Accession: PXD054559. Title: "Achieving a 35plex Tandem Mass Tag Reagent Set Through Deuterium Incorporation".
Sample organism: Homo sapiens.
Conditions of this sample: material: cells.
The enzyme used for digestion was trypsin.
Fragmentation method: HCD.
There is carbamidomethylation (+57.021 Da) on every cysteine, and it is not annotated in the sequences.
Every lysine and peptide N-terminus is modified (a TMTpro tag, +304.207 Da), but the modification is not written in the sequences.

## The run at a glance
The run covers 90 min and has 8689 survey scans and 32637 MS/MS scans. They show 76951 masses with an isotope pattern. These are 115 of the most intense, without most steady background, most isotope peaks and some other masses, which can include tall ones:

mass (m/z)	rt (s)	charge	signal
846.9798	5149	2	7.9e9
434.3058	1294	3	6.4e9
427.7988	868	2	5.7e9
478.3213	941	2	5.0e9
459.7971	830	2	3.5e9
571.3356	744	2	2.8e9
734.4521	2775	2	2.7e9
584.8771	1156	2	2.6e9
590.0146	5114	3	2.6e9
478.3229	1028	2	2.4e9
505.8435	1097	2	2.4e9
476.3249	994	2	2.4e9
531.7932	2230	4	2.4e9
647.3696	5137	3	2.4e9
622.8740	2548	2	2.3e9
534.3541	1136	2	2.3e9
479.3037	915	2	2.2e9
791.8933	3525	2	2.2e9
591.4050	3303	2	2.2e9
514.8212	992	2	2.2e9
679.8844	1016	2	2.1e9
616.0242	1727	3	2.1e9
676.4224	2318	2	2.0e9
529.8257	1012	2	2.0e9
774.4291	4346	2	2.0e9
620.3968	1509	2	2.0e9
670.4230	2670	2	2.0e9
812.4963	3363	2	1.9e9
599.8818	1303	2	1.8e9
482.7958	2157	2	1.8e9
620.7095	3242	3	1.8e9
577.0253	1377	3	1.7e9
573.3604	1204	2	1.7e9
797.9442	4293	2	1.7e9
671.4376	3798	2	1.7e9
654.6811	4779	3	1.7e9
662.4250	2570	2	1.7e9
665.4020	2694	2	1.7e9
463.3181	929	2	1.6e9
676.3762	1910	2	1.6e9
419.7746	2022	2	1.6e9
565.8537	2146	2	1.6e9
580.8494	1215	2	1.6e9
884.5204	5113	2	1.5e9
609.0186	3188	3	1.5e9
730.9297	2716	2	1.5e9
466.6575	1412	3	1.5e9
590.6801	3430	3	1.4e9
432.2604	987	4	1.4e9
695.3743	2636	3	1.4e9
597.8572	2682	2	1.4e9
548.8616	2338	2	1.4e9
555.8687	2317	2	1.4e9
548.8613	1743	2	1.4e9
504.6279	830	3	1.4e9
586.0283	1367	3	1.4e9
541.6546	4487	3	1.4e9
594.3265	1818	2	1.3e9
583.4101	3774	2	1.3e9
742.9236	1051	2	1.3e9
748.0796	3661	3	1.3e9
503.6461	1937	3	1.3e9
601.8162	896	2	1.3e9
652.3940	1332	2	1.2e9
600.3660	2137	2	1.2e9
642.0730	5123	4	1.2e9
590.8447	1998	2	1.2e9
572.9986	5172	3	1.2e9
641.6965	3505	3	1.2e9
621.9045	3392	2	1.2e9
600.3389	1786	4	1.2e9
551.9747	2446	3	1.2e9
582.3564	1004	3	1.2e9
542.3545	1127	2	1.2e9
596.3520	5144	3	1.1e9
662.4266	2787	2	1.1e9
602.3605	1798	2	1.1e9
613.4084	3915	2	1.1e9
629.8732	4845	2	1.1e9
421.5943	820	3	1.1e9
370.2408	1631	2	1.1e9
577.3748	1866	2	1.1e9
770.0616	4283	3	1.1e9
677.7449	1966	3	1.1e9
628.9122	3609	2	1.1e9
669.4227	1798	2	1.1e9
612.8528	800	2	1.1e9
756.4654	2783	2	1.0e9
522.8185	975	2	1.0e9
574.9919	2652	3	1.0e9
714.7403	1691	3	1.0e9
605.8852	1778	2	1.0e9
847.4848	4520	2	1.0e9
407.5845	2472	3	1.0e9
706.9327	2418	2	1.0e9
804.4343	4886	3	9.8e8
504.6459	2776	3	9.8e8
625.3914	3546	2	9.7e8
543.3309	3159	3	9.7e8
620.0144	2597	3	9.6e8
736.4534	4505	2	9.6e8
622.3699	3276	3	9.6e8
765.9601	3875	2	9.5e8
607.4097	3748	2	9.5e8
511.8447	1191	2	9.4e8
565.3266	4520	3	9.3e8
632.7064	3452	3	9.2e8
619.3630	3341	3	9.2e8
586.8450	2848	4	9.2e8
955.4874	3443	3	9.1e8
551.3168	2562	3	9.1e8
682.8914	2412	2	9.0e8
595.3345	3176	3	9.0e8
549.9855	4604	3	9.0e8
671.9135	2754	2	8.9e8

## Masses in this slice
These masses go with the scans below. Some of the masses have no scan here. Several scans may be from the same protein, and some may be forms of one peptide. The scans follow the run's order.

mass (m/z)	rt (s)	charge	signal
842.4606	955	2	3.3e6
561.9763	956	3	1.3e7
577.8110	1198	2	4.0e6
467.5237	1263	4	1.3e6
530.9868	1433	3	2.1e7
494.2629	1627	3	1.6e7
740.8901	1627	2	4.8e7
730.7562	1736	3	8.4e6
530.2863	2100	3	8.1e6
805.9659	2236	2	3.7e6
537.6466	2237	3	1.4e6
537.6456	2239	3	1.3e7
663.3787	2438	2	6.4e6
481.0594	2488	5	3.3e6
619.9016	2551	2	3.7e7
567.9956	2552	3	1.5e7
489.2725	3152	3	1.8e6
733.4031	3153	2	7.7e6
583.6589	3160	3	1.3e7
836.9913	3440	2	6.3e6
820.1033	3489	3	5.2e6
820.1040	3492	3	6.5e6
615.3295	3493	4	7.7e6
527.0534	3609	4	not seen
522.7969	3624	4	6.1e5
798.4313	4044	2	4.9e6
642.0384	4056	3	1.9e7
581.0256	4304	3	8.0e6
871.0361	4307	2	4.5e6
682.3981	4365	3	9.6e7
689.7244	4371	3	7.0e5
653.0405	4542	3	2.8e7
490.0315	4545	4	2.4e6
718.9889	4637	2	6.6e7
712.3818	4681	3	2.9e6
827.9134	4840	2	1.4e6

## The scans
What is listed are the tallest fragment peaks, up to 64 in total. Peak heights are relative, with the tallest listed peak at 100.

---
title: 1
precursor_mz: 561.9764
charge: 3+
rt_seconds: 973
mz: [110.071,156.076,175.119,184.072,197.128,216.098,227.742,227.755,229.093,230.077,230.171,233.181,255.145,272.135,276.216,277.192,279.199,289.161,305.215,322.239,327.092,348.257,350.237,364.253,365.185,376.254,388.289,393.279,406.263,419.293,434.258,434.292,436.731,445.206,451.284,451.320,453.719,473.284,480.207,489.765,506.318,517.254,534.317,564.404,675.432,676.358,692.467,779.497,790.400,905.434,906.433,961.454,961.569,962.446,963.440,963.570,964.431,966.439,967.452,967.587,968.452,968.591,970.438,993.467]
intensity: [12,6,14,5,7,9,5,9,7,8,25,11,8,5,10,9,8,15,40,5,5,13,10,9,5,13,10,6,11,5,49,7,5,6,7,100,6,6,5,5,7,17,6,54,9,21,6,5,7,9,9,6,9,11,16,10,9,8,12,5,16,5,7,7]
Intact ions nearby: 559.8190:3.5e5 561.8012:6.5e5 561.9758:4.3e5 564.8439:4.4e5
Explained peaks:
305.215 tag ion
406.263 a1+
434.258 b1+
434.292 y1-NH3+
451.320 y1+
534.317 a2+
564.404 y2+
675.432 y3-NH3+
676.358 b3+
692.467 y3+
779.497 y4+
790.400 b4+
905.434 b5+
906.433 b5+ isotope
ID: EQNNDSQLK
Estimated confidence: high
Could also be: none close

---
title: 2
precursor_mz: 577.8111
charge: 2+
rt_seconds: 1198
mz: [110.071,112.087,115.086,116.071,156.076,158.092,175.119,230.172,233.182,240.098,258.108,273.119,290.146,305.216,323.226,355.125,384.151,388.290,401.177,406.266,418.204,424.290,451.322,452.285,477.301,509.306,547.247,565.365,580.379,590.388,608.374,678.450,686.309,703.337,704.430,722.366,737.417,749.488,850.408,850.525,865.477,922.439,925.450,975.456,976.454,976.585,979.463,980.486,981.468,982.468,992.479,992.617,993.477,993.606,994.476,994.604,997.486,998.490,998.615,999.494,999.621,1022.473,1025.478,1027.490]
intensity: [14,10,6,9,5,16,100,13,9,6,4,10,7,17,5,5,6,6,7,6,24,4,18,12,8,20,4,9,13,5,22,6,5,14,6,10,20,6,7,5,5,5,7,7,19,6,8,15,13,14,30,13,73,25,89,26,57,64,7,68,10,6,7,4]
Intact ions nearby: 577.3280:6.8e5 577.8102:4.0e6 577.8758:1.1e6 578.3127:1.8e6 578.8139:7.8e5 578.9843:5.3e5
Explained peaks:
112.087 immonium R-NH3
158.092 y1-NH3+
175.119 y1+
273.119 y2-NH3+
290.146 y2+
305.216 tag ion
401.177 y3-NH3+
418.204 y3+
424.290 a1+
452.285 b1+
509.306 b2+
547.247 y4+
580.379 a3+
608.374 b3+
686.309 y6-NH3+
703.337 y6+
737.417 b4+
865.477 b5+
ID: FGVEQDR
Estimated confidence: high
Could also be: none close

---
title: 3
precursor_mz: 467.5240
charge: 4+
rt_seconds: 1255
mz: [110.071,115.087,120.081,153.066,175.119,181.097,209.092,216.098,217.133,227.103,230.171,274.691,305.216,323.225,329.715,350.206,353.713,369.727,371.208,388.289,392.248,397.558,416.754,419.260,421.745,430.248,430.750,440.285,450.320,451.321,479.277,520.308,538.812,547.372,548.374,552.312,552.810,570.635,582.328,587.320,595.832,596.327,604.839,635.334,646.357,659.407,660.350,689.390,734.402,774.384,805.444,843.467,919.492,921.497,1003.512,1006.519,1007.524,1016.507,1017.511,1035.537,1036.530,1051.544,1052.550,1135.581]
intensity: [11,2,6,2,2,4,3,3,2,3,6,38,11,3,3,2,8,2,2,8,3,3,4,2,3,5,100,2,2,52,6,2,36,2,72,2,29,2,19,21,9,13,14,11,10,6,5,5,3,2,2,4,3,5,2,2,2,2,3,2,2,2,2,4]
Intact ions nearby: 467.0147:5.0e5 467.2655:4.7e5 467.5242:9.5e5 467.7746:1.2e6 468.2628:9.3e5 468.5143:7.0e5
Explained peaks:
120.081 immonium F
216.098 int(SQ)
274.691 y2++
305.216 tag ion
353.713 b4++
392.248 b1+
421.745 b6-H2O++
430.750 b6++
451.321 y1+
479.277 b7++
548.374 y2+
552.810 b8++
587.320 b9-H2O++
596.327 b9++
659.407 y3-NH3+
660.350 b10++
689.390 b4-NH3+
843.467 b6-NH3+
ID: SGTRPGPFSQPK
Estimated confidence: high
Could also be: none close

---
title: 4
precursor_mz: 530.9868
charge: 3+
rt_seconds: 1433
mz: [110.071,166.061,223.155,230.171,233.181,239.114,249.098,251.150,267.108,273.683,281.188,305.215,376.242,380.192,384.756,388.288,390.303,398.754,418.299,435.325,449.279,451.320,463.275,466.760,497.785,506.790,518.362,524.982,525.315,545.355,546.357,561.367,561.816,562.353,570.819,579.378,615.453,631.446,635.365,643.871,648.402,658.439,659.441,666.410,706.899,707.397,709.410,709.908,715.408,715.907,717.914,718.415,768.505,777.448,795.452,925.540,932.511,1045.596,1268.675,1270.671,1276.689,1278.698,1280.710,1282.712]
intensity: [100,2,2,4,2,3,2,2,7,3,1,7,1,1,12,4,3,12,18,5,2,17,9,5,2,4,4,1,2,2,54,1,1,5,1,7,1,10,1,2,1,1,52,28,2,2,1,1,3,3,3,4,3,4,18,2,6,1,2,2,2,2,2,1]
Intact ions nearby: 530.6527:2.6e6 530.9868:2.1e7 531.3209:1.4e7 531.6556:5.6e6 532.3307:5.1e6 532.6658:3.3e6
Explained peaks:
110.071 immonium H
223.155 int(LH-CO)
239.114 int(HE-CO)
249.098 int(HE-H2O)
251.150 int(LH)
267.108 int(HE)
305.215 tag ion
380.192 int(LHE)
390.303 a1+
398.754 b4++
418.299 b1+
451.320 y1+
463.275 b5++
466.760 y5++
497.785 b6-H2O++
506.790 b6++
518.362 a2+
524.982 prec-H2O+++
525.315 prec-NH3+++
546.357 b2+
561.367 y2-H2O+
561.816 b7-H2O++
562.353 y2-NH3+
570.819 b7++
579.378 y2+
631.446 a3+
648.402 y3-H2O+
659.441 b3+
666.410 y3+
777.448 y4-H2O+
795.452 y4+
925.540 b5+
932.511 y5+
1045.596 y6+
ID: LQLHESQK
Estimated confidence: high
Could also be: none close

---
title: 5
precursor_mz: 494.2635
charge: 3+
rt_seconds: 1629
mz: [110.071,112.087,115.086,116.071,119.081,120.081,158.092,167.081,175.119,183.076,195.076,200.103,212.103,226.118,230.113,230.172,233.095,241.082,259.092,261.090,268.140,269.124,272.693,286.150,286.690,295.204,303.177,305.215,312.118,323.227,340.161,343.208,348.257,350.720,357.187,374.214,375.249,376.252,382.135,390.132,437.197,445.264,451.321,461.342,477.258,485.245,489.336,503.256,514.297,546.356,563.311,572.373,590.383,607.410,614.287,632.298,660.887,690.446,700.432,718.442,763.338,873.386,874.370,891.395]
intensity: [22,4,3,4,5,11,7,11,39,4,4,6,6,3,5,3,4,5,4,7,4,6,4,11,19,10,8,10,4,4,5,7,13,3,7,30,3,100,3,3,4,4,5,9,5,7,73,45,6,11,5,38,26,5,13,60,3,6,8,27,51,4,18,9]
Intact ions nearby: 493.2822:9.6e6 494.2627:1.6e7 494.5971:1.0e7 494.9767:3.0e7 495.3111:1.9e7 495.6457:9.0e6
Explained peaks:
112.087 immonium R-NH3
158.092 y1-NH3+
175.119 y1+
200.103 int(AQ)
212.103 int(TQ-H2O)
230.113 int(TQ)
233.095 int(ME-CO)
241.082 int(EE-H2O)
259.092 int(EE)
261.090 int(ME)
286.150 y2-NH3+
303.177 y2+
305.215 tag ion
348.257 a1+
357.187 y3-NH3+
374.214 y3+
376.252 b1+
390.132 int(MEE)
437.197 y7-H2O++
461.342 a2+
485.245 y4-H2O+
489.336 b2+
503.256 y4+
572.373 b3-H2O+
590.383 b3+
614.287 y5-H2O+
632.298 y5+
690.446 a4+
700.432 b4-H2O+
718.442 b4+
763.338 y6+
873.386 y7-H2O+
874.370 y7-NH3+
891.395 y7+
ID: ALTQMEEAQR
Estimated confidence: high
Could also be: none close

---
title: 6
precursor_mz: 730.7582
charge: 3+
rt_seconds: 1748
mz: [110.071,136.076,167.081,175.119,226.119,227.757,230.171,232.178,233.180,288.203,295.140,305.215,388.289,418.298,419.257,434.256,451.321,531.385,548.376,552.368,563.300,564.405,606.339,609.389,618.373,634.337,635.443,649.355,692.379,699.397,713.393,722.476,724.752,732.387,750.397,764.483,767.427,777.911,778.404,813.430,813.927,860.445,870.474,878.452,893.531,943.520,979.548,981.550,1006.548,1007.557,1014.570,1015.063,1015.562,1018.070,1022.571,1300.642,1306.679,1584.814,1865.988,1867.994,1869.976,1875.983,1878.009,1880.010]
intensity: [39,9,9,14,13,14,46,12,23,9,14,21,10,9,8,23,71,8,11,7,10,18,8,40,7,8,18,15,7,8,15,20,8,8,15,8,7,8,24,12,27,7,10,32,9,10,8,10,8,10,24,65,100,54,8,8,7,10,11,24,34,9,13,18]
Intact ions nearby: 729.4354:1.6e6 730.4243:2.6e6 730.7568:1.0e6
Explained peaks:
305.215 tag ion
434.256 b1+
451.321 y1+
563.300 b2+
564.405 y2+
606.339 a3+
634.337 b3+
635.443 y3+
713.393 b7++
724.752 prec-NH3+++
764.483 y4+
777.911 b8++
813.430 b9++
813.927 b9++ isotope
893.531 y5+
1022.571 y6+
ID: EEATKEEEAIK at M+1
Estimated confidence: high
Could also be: none close

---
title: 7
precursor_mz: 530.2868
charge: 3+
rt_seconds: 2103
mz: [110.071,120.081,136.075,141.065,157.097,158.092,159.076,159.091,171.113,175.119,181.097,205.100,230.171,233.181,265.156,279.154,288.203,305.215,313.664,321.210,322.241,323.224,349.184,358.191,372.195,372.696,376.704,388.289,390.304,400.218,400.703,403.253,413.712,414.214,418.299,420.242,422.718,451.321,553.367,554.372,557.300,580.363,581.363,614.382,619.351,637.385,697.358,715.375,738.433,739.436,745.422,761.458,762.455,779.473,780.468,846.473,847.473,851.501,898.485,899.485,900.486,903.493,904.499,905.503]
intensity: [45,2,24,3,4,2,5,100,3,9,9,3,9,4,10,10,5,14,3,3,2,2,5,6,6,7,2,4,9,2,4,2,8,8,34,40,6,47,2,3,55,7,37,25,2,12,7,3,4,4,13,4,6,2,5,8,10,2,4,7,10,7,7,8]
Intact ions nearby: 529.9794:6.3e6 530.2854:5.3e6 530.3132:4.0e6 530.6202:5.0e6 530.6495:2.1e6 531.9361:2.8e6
Explained peaks:
110.071 immonium H
136.075 immonium Y
159.091 immonium W
279.154 b2++
305.215 tag ion
372.195 b3++
413.712 b4-H2O++
414.214 b4-H2O++ isotope
420.242 b1+
422.718 b4++
451.321 y1+
557.300 b2+
614.382 y2+
745.422 y3+
846.473 y4+
ID: DHWTMYK
Estimated confidence: high
Could also be: none close

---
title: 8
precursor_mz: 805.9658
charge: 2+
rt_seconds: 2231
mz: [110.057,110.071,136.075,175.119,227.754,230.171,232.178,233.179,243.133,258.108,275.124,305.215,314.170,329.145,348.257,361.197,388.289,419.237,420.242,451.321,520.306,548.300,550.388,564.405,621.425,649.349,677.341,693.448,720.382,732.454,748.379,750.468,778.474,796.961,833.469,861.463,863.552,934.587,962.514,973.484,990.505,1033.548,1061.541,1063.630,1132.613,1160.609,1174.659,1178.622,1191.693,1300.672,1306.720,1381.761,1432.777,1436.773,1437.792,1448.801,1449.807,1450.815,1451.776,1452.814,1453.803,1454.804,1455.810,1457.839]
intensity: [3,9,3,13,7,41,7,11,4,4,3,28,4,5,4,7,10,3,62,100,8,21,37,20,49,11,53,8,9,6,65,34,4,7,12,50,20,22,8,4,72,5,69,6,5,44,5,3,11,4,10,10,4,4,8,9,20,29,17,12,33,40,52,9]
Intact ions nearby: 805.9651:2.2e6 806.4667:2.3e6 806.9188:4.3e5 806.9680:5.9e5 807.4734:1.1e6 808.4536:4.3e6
Explained peaks:
243.133 int(LE)
258.108 int(QE)
305.215 tag ion
314.170 int(EAL)
329.145 int(QEA)
420.242 b1+
451.321 y1+
520.306 a2+
548.300 b2+
550.388 y2+
621.425 y3+
649.349 a3+
677.341 b3+
720.382 a4+
732.454 y4-H2O+
748.379 b4+
750.468 y4+
796.961 prec-H2O++
833.469 a5+
861.463 b5+
863.552 y5+
934.587 y6+
962.514 a6+
973.484 b6-NH3+
990.505 b6+
1033.548 a7+
1061.541 b7+
1063.630 y7+
1132.613 a8+
1160.609 b8+
1174.659 y8-NH3+
1191.693 y8+
ID: DQEALEAVK
Estimated confidence: high
Could also be: none close

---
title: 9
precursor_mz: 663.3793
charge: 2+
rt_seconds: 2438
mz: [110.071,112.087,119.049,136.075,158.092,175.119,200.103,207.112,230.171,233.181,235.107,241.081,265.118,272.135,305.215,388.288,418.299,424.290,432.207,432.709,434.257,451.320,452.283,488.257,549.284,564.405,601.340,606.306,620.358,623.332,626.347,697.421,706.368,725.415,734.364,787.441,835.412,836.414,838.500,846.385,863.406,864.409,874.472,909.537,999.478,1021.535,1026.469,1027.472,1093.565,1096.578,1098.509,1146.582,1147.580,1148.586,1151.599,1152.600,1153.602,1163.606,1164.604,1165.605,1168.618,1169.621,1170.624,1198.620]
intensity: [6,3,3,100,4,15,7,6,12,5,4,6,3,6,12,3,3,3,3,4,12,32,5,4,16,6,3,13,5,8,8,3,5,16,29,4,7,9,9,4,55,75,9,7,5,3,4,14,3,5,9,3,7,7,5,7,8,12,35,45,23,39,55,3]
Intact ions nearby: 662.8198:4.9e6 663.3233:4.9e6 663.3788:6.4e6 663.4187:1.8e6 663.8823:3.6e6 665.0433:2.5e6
Explained peaks:
112.087 immonium R-NH3
158.092 y1-NH3+
175.119 y1+
272.135 y2-NH3+
305.215 tag ion
424.290 a1+
452.283 b1+
488.257 y4+
601.340 y5+
626.347 b3+
697.421 a4+
725.415 b4+
787.441 y7+
838.500 b5+
874.472 y8+
909.537 b6+
ID: FSSVLAQNR
Estimated confidence: fairly high
Could also be: none close

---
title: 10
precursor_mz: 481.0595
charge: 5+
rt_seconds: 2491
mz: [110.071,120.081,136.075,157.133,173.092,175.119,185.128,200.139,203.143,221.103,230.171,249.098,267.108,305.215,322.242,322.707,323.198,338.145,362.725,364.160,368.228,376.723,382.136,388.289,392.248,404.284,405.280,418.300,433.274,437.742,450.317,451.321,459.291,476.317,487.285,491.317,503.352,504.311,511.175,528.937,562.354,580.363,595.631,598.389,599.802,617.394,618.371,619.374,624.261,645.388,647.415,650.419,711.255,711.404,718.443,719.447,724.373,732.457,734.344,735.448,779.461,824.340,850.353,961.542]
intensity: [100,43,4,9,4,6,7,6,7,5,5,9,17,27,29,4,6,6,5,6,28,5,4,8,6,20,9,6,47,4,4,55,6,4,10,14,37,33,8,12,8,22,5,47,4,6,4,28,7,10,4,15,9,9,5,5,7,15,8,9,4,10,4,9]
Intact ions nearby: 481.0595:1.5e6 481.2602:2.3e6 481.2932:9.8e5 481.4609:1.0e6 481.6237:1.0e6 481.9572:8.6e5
Explained peaks:
110.071 immonium H
120.081 immonium F
157.133 int(AL-CO)
185.128 int(AL)
249.098 int(EH-H2O)
267.108 int(EH)
305.215 tag ion
338.145 int(AEH)
364.160 int(PEH)
368.228 y3++
382.136 int(HED)
405.280 a1+
433.274 b1+
451.321 y1+
476.317 a2+
487.285 b2-NH3+
504.311 b2+
511.175 int(EHED)
528.937 y10+++
595.631 y12+++
598.389 y2+
599.802 b8++
617.394 b3+
724.373 y9++
735.448 y3+
961.542 y5+
ID: QALAEHEDELPEHFK
Estimated confidence: high
Could also be: none close

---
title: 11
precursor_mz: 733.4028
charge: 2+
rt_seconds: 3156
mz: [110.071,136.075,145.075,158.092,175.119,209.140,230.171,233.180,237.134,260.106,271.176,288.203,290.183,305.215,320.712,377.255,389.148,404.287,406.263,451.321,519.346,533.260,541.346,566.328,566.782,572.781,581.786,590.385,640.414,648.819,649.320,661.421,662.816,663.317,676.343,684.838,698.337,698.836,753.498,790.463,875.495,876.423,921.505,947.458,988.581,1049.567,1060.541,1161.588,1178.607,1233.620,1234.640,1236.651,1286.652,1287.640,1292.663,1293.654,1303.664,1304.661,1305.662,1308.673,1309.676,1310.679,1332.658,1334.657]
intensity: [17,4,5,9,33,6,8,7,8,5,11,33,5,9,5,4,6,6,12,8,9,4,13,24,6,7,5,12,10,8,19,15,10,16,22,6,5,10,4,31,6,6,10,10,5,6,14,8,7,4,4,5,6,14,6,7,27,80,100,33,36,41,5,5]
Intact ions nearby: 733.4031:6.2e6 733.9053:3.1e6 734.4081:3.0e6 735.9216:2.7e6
Explained peaks:
158.092 y1-NH3+
175.119 y1+
271.176 y2-NH3+
288.203 y2+
305.215 tag ion
389.148 int(EMQ)
406.263 b1+
519.346 b2+
590.385 b3+
661.421 b4+
676.343 y5+
790.463 b5+
876.423 y7+
921.505 b6+
947.458 y8+
1049.567 b7+
1060.541 y9+
1161.588 b8-NH3+
1178.607 b8+
ID: TLAAEMQELR
Estimated confidence: high
Could also be: none close

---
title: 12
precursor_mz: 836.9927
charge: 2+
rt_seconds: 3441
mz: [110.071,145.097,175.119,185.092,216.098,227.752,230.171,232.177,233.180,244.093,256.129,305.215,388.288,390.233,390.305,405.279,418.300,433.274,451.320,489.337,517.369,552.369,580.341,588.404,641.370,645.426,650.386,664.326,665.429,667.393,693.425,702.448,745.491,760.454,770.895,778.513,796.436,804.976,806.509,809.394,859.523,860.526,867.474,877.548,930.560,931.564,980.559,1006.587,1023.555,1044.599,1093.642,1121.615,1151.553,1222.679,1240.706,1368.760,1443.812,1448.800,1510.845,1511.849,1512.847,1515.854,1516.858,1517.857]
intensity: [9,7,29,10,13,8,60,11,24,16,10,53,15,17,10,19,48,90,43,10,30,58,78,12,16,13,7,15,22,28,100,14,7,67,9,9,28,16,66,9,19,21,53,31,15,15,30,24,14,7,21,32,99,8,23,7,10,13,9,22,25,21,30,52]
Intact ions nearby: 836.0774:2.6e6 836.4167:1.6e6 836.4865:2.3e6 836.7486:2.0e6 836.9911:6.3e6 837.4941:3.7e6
Explained peaks:
305.215 tag ion
405.279 a1+
433.274 b1+
451.320 y1+
552.369 y2+
580.341 b2+
665.429 a3+
667.393 y3+
693.425 b3+
778.513 a4+
796.436 y4+
806.509 b4+
860.526 b5-NH3+
867.474 y5+
877.548 b5+
980.559 y6+
1006.587 b6+
1093.642 y7+
1121.615 b7+
1240.706 y8+
ID: QFLLAEDTK
Estimated confidence: high
Could also be: none close

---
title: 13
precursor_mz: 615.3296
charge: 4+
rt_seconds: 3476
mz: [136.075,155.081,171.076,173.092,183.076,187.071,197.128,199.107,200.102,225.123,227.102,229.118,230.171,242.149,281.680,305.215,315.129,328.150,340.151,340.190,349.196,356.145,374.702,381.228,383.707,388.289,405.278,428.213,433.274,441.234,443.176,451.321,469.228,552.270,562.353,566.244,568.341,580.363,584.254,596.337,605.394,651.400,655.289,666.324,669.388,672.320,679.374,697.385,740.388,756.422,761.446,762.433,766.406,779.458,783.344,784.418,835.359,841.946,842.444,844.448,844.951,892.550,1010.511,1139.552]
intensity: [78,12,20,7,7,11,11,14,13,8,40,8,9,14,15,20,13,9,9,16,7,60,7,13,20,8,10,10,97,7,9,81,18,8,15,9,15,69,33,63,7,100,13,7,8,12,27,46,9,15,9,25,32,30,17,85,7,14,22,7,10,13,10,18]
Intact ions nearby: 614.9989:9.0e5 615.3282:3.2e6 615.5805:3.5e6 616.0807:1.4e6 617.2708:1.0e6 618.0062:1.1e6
Explained peaks:
136.075 immonium Y
187.071 int(DA)
199.107 int(PE-CO)
200.102 int(AQ)
227.102 int(PE)
229.118 int(ID)
242.149 int(QL)
281.680 y2-H2O++
305.215 tag ion
315.129 int(DAQ)
356.145 int(PEE)
381.228 y4-H2O++
405.278 a1+
428.213 int(IDAQ)
433.274 b1+
441.234 y13++++
443.176 int(SPEE)
451.321 y1+
469.228 int(PEEI)
562.353 y2-H2O+
568.341 a2+
580.363 y2+
584.254 int(PEEID)
596.337 b2+
651.400 y3+
669.388 a3+
679.374 b3-H2O+
697.385 b3+
756.422 a4+
761.446 y4-H2O+
762.433 y4-NH3+
766.406 b4-H2O+
779.458 y4+
784.418 b4+
892.550 y5+
1010.511 b6+
1139.552 b7+
ID: QYTSPEEIDAQLQAEK
Estimated confidence: high
Could also be: none close

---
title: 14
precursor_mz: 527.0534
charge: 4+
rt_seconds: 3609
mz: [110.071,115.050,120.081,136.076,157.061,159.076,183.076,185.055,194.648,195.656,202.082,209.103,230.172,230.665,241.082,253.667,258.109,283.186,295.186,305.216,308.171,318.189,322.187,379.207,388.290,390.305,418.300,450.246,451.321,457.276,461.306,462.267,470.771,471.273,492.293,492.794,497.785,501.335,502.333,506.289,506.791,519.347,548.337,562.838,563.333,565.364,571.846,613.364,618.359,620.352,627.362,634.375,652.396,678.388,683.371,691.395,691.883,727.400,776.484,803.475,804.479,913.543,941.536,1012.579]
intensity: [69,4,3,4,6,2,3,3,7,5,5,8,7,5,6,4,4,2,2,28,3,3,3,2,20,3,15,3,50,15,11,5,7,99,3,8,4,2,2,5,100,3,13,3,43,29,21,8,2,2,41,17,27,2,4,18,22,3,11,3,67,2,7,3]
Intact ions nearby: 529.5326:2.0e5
Explained peaks:
110.071 immonium H
159.076 int(AS)
202.082 int(SN)
209.103 int(HA)
258.109 int(QE)
283.186 y2++
305.216 tag ion
308.171 int(GLH)
318.189 y3-NH3++
322.187 int(LHA)
379.207 int(GLHA)
390.305 a1+
418.300 b1+
450.246 int(HALQ)
451.321 y1+
462.267 b6-H2O++
471.273 b6++
497.785 b7-H2O++
501.335 b2-H2O+
506.791 b7++
519.347 b2+
548.337 y2-NH3+
563.333 b8++
565.364 y2+
618.359 b9-H2O++
627.362 b9++
634.375 b3+
652.396 y3+
683.371 b10-NH3++
691.395 b4+
691.883 b10++
727.400 b11++
776.484 a5+
804.479 b5+
913.543 a6+
941.536 b6+
1012.579 b7+
ID: ITDGLHALQEASNK
Estimated confidence: high
Could also be: none close

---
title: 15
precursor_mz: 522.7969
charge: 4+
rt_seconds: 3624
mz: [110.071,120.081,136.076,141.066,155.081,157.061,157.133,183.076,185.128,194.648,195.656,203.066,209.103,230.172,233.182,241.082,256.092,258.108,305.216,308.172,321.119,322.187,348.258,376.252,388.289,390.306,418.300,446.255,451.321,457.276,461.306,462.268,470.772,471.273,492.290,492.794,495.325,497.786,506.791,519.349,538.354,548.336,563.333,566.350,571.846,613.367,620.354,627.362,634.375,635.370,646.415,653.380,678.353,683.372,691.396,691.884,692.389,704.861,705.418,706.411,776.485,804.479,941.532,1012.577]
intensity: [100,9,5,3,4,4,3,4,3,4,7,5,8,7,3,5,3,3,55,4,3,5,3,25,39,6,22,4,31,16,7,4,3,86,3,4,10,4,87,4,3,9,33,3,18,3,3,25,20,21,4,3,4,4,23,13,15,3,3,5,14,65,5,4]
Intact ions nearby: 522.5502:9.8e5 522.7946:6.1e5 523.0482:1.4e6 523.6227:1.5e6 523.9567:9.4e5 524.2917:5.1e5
Against scan 14, this peptide measures about 17.03 Da lighter. Recurring here: that scan's b6+, b6++, b7+, b7++, b8++, b9++, b10++ and y1+. Moved by the same mass: that scan's y2+ to 548.336, y3+ to 635.370.
Explained peaks:
110.071 immonium H
157.133 int(AL-CO)
185.128 int(AL)
209.103 int(HA)
256.092 int(ASN(-17.03))
258.108 int(QE)
305.216 tag ion
308.172 int(GLH)
322.187 int(LHA)
390.306 a1+
418.300 b1+
451.321 y1+
462.268 b6-H2O++
471.273 b6++
497.786 b7-H2O++
506.791 b7++
519.349 b2+
548.336 y2+
563.333 b8++
627.362 b9++
634.375 b3+
635.370 y3+
683.372 b10-NH3++
691.396 b4+
691.884 b10++
692.389 b10++ isotope
706.411 y4+
776.485 a5+
804.479 b5+
941.532 b6+
1012.577 b7+
ID: ITDGLHALQEASN(-17.03)K
Estimated confidence: medium
Could also be: none close

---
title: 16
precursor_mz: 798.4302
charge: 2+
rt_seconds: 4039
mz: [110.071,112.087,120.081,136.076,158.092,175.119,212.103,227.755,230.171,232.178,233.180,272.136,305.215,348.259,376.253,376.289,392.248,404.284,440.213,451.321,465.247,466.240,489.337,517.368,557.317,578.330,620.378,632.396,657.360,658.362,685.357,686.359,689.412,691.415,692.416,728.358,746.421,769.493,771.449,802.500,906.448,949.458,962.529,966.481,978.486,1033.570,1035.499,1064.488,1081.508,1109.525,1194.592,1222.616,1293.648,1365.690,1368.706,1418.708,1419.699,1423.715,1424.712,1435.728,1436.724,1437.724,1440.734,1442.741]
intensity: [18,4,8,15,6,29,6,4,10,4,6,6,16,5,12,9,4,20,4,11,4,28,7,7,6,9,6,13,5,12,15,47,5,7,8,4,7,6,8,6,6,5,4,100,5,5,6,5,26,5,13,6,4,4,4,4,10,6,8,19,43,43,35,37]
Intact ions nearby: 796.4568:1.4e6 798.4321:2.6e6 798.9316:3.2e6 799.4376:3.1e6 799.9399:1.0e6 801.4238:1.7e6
Explained peaks:
112.087 immonium R-NH3
120.081 immonium F
158.092 y1-NH3+
175.119 y1+
305.215 tag ion
348.259 a1+
376.253 b1+
466.240 y4+
489.337 b2+
620.378 b3+
691.415 b4+
ID: ALMAPNLDSFGR
Estimated confidence: fairly high
Could also be: none close

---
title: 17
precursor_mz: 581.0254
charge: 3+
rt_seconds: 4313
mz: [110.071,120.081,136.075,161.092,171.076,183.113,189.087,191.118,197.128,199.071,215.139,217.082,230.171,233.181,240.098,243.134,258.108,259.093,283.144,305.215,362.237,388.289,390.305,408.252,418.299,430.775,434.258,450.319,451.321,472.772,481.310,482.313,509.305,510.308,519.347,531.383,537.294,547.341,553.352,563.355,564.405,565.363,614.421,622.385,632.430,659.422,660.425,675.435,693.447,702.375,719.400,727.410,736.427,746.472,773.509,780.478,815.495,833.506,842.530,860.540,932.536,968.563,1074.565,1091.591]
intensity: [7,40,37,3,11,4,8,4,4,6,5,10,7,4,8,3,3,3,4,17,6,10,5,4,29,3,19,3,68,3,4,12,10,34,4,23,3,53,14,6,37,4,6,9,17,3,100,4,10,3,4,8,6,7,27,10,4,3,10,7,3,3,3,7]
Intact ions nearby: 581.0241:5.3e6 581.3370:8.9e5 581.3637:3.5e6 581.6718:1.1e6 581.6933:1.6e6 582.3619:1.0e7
Explained peaks:
161.092 int(ST-CO)
171.076 int(ST-H2O)
189.087 int(ST)
199.071 int(SE-H2O)
215.139 int(EL-CO)
217.082 int(SE)
243.134 int(EL)
305.215 tag ion
434.258 b1+
451.321 y1+
519.347 a2+
547.341 b2+
564.405 y2+
632.430 a3+
660.425 b3+
675.435 y3-H2O+
693.447 y3+
773.509 b4+
780.478 y4+
842.530 b5-H2O+
860.540 b5+
968.563 y6+
ID: ELLISTSELK
Estimated confidence: high
Could also be: none close

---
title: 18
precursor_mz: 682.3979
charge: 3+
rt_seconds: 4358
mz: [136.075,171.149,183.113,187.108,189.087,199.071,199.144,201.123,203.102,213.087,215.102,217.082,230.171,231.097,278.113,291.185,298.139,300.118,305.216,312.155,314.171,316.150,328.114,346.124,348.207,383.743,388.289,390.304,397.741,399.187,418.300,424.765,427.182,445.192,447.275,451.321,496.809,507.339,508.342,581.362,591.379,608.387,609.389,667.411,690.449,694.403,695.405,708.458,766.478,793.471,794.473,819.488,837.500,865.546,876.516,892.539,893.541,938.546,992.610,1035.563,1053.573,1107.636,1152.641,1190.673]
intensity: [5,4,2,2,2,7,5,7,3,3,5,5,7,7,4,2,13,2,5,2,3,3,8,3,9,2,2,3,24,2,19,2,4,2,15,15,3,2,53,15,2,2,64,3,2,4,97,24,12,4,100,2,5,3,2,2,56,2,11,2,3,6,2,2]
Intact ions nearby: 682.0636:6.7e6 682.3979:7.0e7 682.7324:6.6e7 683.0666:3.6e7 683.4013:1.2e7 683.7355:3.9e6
Explained peaks:
136.075 immonium Y
171.149 int(VV-CO)
183.113 int(VT-H2O)
187.108 int(VD-CO)
189.087 int(DT-CO)
199.071 int(DT-H2O)
199.144 int(VV)
201.123 int(VT)
203.102 int(TE-CO)
213.087 int(TE-H2O)
215.102 int(VD)
217.082 int(DT)
231.097 int(TE)
278.113 int(YN)
298.139 int(VDT-H2O)
305.216 tag ion
314.171 int(VVD)
316.150 int(VDT)
328.114 int(DTE-H2O)
346.124 int(DTE)
390.304 a1+
418.300 b1+
445.192 int(VDTE)
451.321 y1+
508.342 y2+
581.362 b2+
591.379 y3-H2O+
609.389 y3+
667.411 a3+
690.449 y4-H2O+
695.405 b3+
708.458 y4+
766.478 a4+
794.473 b4+
819.488 y5-H2O+
837.500 y5+
865.546 a5+
876.516 b5-NH3+
893.541 b5+
938.546 y6+
992.610 b6+
1035.563 y7-H2O+
1053.573 y7+
1107.636 b7+
1152.641 y8+
1190.673 b8-H2O+
ID: LYNVVVDTEVTGK
Estimated confidence: high
Could also be: none close

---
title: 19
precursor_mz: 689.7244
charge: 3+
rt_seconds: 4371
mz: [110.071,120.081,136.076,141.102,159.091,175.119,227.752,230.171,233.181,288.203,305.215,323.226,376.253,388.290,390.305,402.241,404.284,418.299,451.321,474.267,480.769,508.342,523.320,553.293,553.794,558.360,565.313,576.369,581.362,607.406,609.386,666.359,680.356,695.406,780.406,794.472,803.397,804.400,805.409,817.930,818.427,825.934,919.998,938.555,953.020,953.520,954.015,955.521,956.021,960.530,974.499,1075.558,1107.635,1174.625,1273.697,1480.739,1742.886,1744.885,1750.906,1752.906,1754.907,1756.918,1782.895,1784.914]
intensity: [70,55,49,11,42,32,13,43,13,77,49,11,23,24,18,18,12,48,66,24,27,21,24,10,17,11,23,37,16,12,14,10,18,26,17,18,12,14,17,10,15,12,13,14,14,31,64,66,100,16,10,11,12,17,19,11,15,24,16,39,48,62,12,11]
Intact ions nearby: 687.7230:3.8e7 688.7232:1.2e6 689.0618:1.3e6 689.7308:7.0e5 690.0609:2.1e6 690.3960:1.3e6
Compared with scan 18, this peptide measures about 21.98 Da heavier. Shared peaks include that scan's b1+, b2+, b3+, b4+, b7+, y1+, y2+ and y3+. Moved by the same mass: scan 18's y6+ to 960.530, y7+ to 1075.558, y8+ to 1174.625.
Explained peaks:
136.076 immonium Y
305.215 tag ion
390.305 a1+
418.299 b1+
451.321 y1+
480.769 y6++
508.342 y2+
581.362 b2+
609.386 y3+
695.406 b3+
794.472 b4+
960.530 y6+
1075.558 y7+
1107.635 b7+
1174.625 y8+
1273.697 y9+
ID: LYNVVVDTEVTGK with a sodium ion in place of a proton (+21.982 Da) (unlocalised)
Estimated confidence: fairly high
Could also be: none close

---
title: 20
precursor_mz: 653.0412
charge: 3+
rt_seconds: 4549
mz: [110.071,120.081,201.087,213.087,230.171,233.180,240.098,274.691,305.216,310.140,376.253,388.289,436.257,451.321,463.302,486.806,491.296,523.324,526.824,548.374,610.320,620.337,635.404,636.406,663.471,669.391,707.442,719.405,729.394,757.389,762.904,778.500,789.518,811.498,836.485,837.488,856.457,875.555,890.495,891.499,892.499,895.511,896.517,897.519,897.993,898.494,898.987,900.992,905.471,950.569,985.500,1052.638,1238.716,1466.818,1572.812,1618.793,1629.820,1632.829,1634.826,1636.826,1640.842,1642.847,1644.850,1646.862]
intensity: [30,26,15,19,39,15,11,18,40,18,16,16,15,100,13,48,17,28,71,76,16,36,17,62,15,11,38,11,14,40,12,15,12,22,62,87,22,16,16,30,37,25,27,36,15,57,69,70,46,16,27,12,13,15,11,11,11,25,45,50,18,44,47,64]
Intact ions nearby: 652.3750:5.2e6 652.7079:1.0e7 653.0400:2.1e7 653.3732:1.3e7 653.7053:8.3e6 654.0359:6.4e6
Explained peaks:
120.081 immonium F
305.216 tag ion
436.257 b1+
451.321 y1+
486.806 y6++
610.320 b3+
663.471 y3+
729.394 a4+
757.389 b4+
778.500 y4+
856.457 b5+
875.555 y5+
985.500 b6+
ID: MSSFVEPPDIVK
Estimated confidence: fairly high
Could also be: none close

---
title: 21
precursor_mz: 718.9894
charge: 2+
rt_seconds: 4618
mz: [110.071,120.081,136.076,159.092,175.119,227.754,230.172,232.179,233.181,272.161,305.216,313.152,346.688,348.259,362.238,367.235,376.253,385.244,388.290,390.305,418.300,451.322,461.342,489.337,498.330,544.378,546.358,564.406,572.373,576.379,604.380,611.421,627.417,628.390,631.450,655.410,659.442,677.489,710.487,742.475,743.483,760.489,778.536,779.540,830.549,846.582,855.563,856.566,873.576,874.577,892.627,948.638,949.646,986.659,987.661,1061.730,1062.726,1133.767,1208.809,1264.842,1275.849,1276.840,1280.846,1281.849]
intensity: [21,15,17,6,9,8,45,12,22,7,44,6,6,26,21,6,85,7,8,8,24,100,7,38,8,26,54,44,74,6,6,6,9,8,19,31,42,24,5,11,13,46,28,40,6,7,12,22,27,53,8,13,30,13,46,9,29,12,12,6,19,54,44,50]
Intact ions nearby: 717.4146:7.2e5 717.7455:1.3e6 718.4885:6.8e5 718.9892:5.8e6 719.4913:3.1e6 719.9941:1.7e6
Explained peaks:
272.161 int(GIT)
305.216 tag ion
348.259 a1+
376.253 b1+
385.244 int(LGIT)
451.322 y1+
461.342 a2+
489.337 b2+
546.358 b3+
564.406 y2+
631.450 a4+
659.442 b4+
677.489 y3+
742.475 b5-H2O+
760.489 b5+
778.536 y4+
855.563 b6-H2O+
873.576 b6+
948.638 y6+
986.659 b7+
1061.730 y7+
ID: ALGITLIK
Estimated confidence: high
Could also be: none close

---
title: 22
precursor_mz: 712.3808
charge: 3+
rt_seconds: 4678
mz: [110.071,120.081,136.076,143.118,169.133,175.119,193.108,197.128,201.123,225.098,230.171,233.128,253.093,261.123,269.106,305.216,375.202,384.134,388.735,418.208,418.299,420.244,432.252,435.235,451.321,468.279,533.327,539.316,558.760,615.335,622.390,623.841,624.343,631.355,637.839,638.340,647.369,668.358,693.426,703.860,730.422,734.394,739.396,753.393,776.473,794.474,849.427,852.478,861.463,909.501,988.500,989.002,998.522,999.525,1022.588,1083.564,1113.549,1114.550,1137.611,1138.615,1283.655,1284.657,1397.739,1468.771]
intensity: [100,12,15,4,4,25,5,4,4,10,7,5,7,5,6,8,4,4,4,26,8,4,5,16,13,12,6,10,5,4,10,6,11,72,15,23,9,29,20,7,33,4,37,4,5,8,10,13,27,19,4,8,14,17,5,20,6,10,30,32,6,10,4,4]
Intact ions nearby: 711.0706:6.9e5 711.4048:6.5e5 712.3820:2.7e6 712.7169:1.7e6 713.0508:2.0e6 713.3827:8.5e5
Explained peaks:
110.071 immonium H
136.076 immonium Y
169.133 int(VP-CO)
175.119 y1+
197.128 int(VP)
225.098 int(DH-CO)
233.128 int(PY-CO)
253.093 int(DH)
261.123 int(PY)
269.106 int(HM)
305.216 tag ion
384.134 int(DHM)
418.208 y3-NH3+
435.235 y3+
468.279 b1+
539.316 b2+
631.355 y5+
637.839 b9++
668.358 b3+
730.422 y6+
734.394 y13++
739.396 b4+
852.478 b5+
861.463 y7+
909.501 b6+
998.522 y8+
999.525 y8+ isotope
1022.588 b7+
1113.549 y9+
1137.611 b8+
1138.615 b8+ isotope
1283.655 y11+
ID: YAEALGLDHMVPVPYR
Estimated confidence: high
Could also be: none close

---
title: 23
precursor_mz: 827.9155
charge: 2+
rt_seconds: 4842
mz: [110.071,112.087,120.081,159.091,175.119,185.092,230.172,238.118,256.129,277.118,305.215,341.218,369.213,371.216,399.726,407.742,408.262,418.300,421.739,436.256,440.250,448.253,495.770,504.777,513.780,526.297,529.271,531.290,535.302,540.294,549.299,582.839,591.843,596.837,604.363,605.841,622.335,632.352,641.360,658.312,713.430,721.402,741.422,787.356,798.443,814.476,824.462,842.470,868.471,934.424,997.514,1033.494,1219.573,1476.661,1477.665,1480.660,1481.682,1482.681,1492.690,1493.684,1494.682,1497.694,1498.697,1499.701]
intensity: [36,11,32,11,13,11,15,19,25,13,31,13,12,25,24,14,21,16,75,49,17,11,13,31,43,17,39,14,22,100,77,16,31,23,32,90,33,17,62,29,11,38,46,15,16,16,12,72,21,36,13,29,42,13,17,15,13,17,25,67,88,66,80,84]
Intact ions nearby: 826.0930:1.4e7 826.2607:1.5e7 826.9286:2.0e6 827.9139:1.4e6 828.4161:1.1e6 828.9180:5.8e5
Explained peaks:
112.087 immonium R-NH3
120.081 immonium F
159.091 immonium W
175.119 y1+
305.215 tag ion
408.262 a1+
436.256 b1+
529.271 y5+
622.335 b2+
658.312 y6+
721.402 b3+
787.356 y7+
868.471 b4+
934.424 y8+
997.514 b5+
1033.494 y9+
1219.573 y10+
ID: MWVFEETVN(-17.03)GR
Estimated confidence: medium
Could also be: none close

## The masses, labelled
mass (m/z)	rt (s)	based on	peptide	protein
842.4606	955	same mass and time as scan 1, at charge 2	EQNNDSQLK	SMC2
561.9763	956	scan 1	EQNNDSQLK	SMC2
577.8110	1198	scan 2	FGVEQDR	CTTN
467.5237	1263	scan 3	SGTRPGPFSQPK	MICALL1
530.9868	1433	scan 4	LQLHESQK	CTTN
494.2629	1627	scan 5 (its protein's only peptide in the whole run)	ALTQMEEAQR	ZWINT (rests on one peptide)
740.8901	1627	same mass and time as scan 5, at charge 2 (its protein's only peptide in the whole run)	ALTQMEEAQR	ZWINT (rests on one peptide)
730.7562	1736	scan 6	EEATKEEEAIK at M+1	CCAR2
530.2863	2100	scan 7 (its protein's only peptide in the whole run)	DHWTMYK	WASHC4 (rests on one peptide)
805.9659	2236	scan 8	DQEALEAVK	SMC2
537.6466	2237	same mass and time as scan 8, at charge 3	DQEALEAVK	SMC2
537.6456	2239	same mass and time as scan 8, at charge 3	DQEALEAVK	SMC2
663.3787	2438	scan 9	FSSVLAQNR	RNH1
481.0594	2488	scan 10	QALAEHEDELPEHFK	PHF2
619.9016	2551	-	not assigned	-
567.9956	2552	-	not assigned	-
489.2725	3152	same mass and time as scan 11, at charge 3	TLAAEMQELR	CCAR2
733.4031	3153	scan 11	TLAAEMQELR	CCAR2
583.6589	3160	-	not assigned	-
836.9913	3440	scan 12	QFLLAEDTK	SMC2
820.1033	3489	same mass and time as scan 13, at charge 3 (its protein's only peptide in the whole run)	QYTSPEEIDAQLQAEK	PDAP1 (rests on one peptide)
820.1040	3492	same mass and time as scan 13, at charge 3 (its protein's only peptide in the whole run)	QYTSPEEIDAQLQAEK	PDAP1 (rests on one peptide)
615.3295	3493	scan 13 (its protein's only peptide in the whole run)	QYTSPEEIDAQLQAEK	PDAP1 (rests on one peptide)
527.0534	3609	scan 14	ITDGLHALQEASNK	SMC2
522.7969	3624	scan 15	ITDGLHALQEASN(-17.03)K (uncertain)	SMC2, if the peptide is right
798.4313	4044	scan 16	ALMAPNLDSFGR	PAXBP1
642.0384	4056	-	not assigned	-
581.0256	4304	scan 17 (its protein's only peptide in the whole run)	ELLISTSELK	PDSS1 (rests on one peptide)
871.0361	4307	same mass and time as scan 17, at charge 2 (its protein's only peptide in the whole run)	ELLISTSELK	PDSS1 (rests on one peptide)
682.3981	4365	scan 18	LYNVVVDTEVTGK	SMC2
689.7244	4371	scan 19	LYNVVVDTEVTGK and a sodium ion in place of a proton (+21.982 Da), position not fixed by the fragments	SMC2
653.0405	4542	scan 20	MSSFVEPPDIVK	PHF2
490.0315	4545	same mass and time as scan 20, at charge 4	MSSFVEPPDIVK	PHF2
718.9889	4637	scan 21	ALGITLIK	GPD1L
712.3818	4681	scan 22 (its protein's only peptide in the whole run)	YAEALGLDHMVPVPYR	GTF2IRD1 (rests on one peptide)
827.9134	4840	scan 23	MWVFEETVN(-17.03)GR (uncertain)	GPD1L, if the peptide is right

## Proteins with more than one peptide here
- Scans 1, 8, 12, 14, 18 and 19: 5 peptides of Structural maintenance of chromosomes protein 2 (SMC2, O95347). These scans cover residues 238-246, 355-368, 447-455, 549-561 and 901-909 of its 1197 residues. Scan 15 may belong here too.
- Scans 2 and 4: 2 peptides of Src substrate cortactin (CTTN, Q14247). These scans cover residues 88-94 and 256-263 of its 550 residues.
- Scans 6 and 11: 2 peptides of Cell cycle and apoptosis regulator protein 2 (CCAR2, Q8N163). These scans cover residues 581-591 and 856-865 of its 923 residues.
- Scans 10 and 20: 2 peptides of Lysine-specific demethylase PHF2 (PHF2, O75151). These scans cover residues 202-213 and 413-427 of its 1096 residues.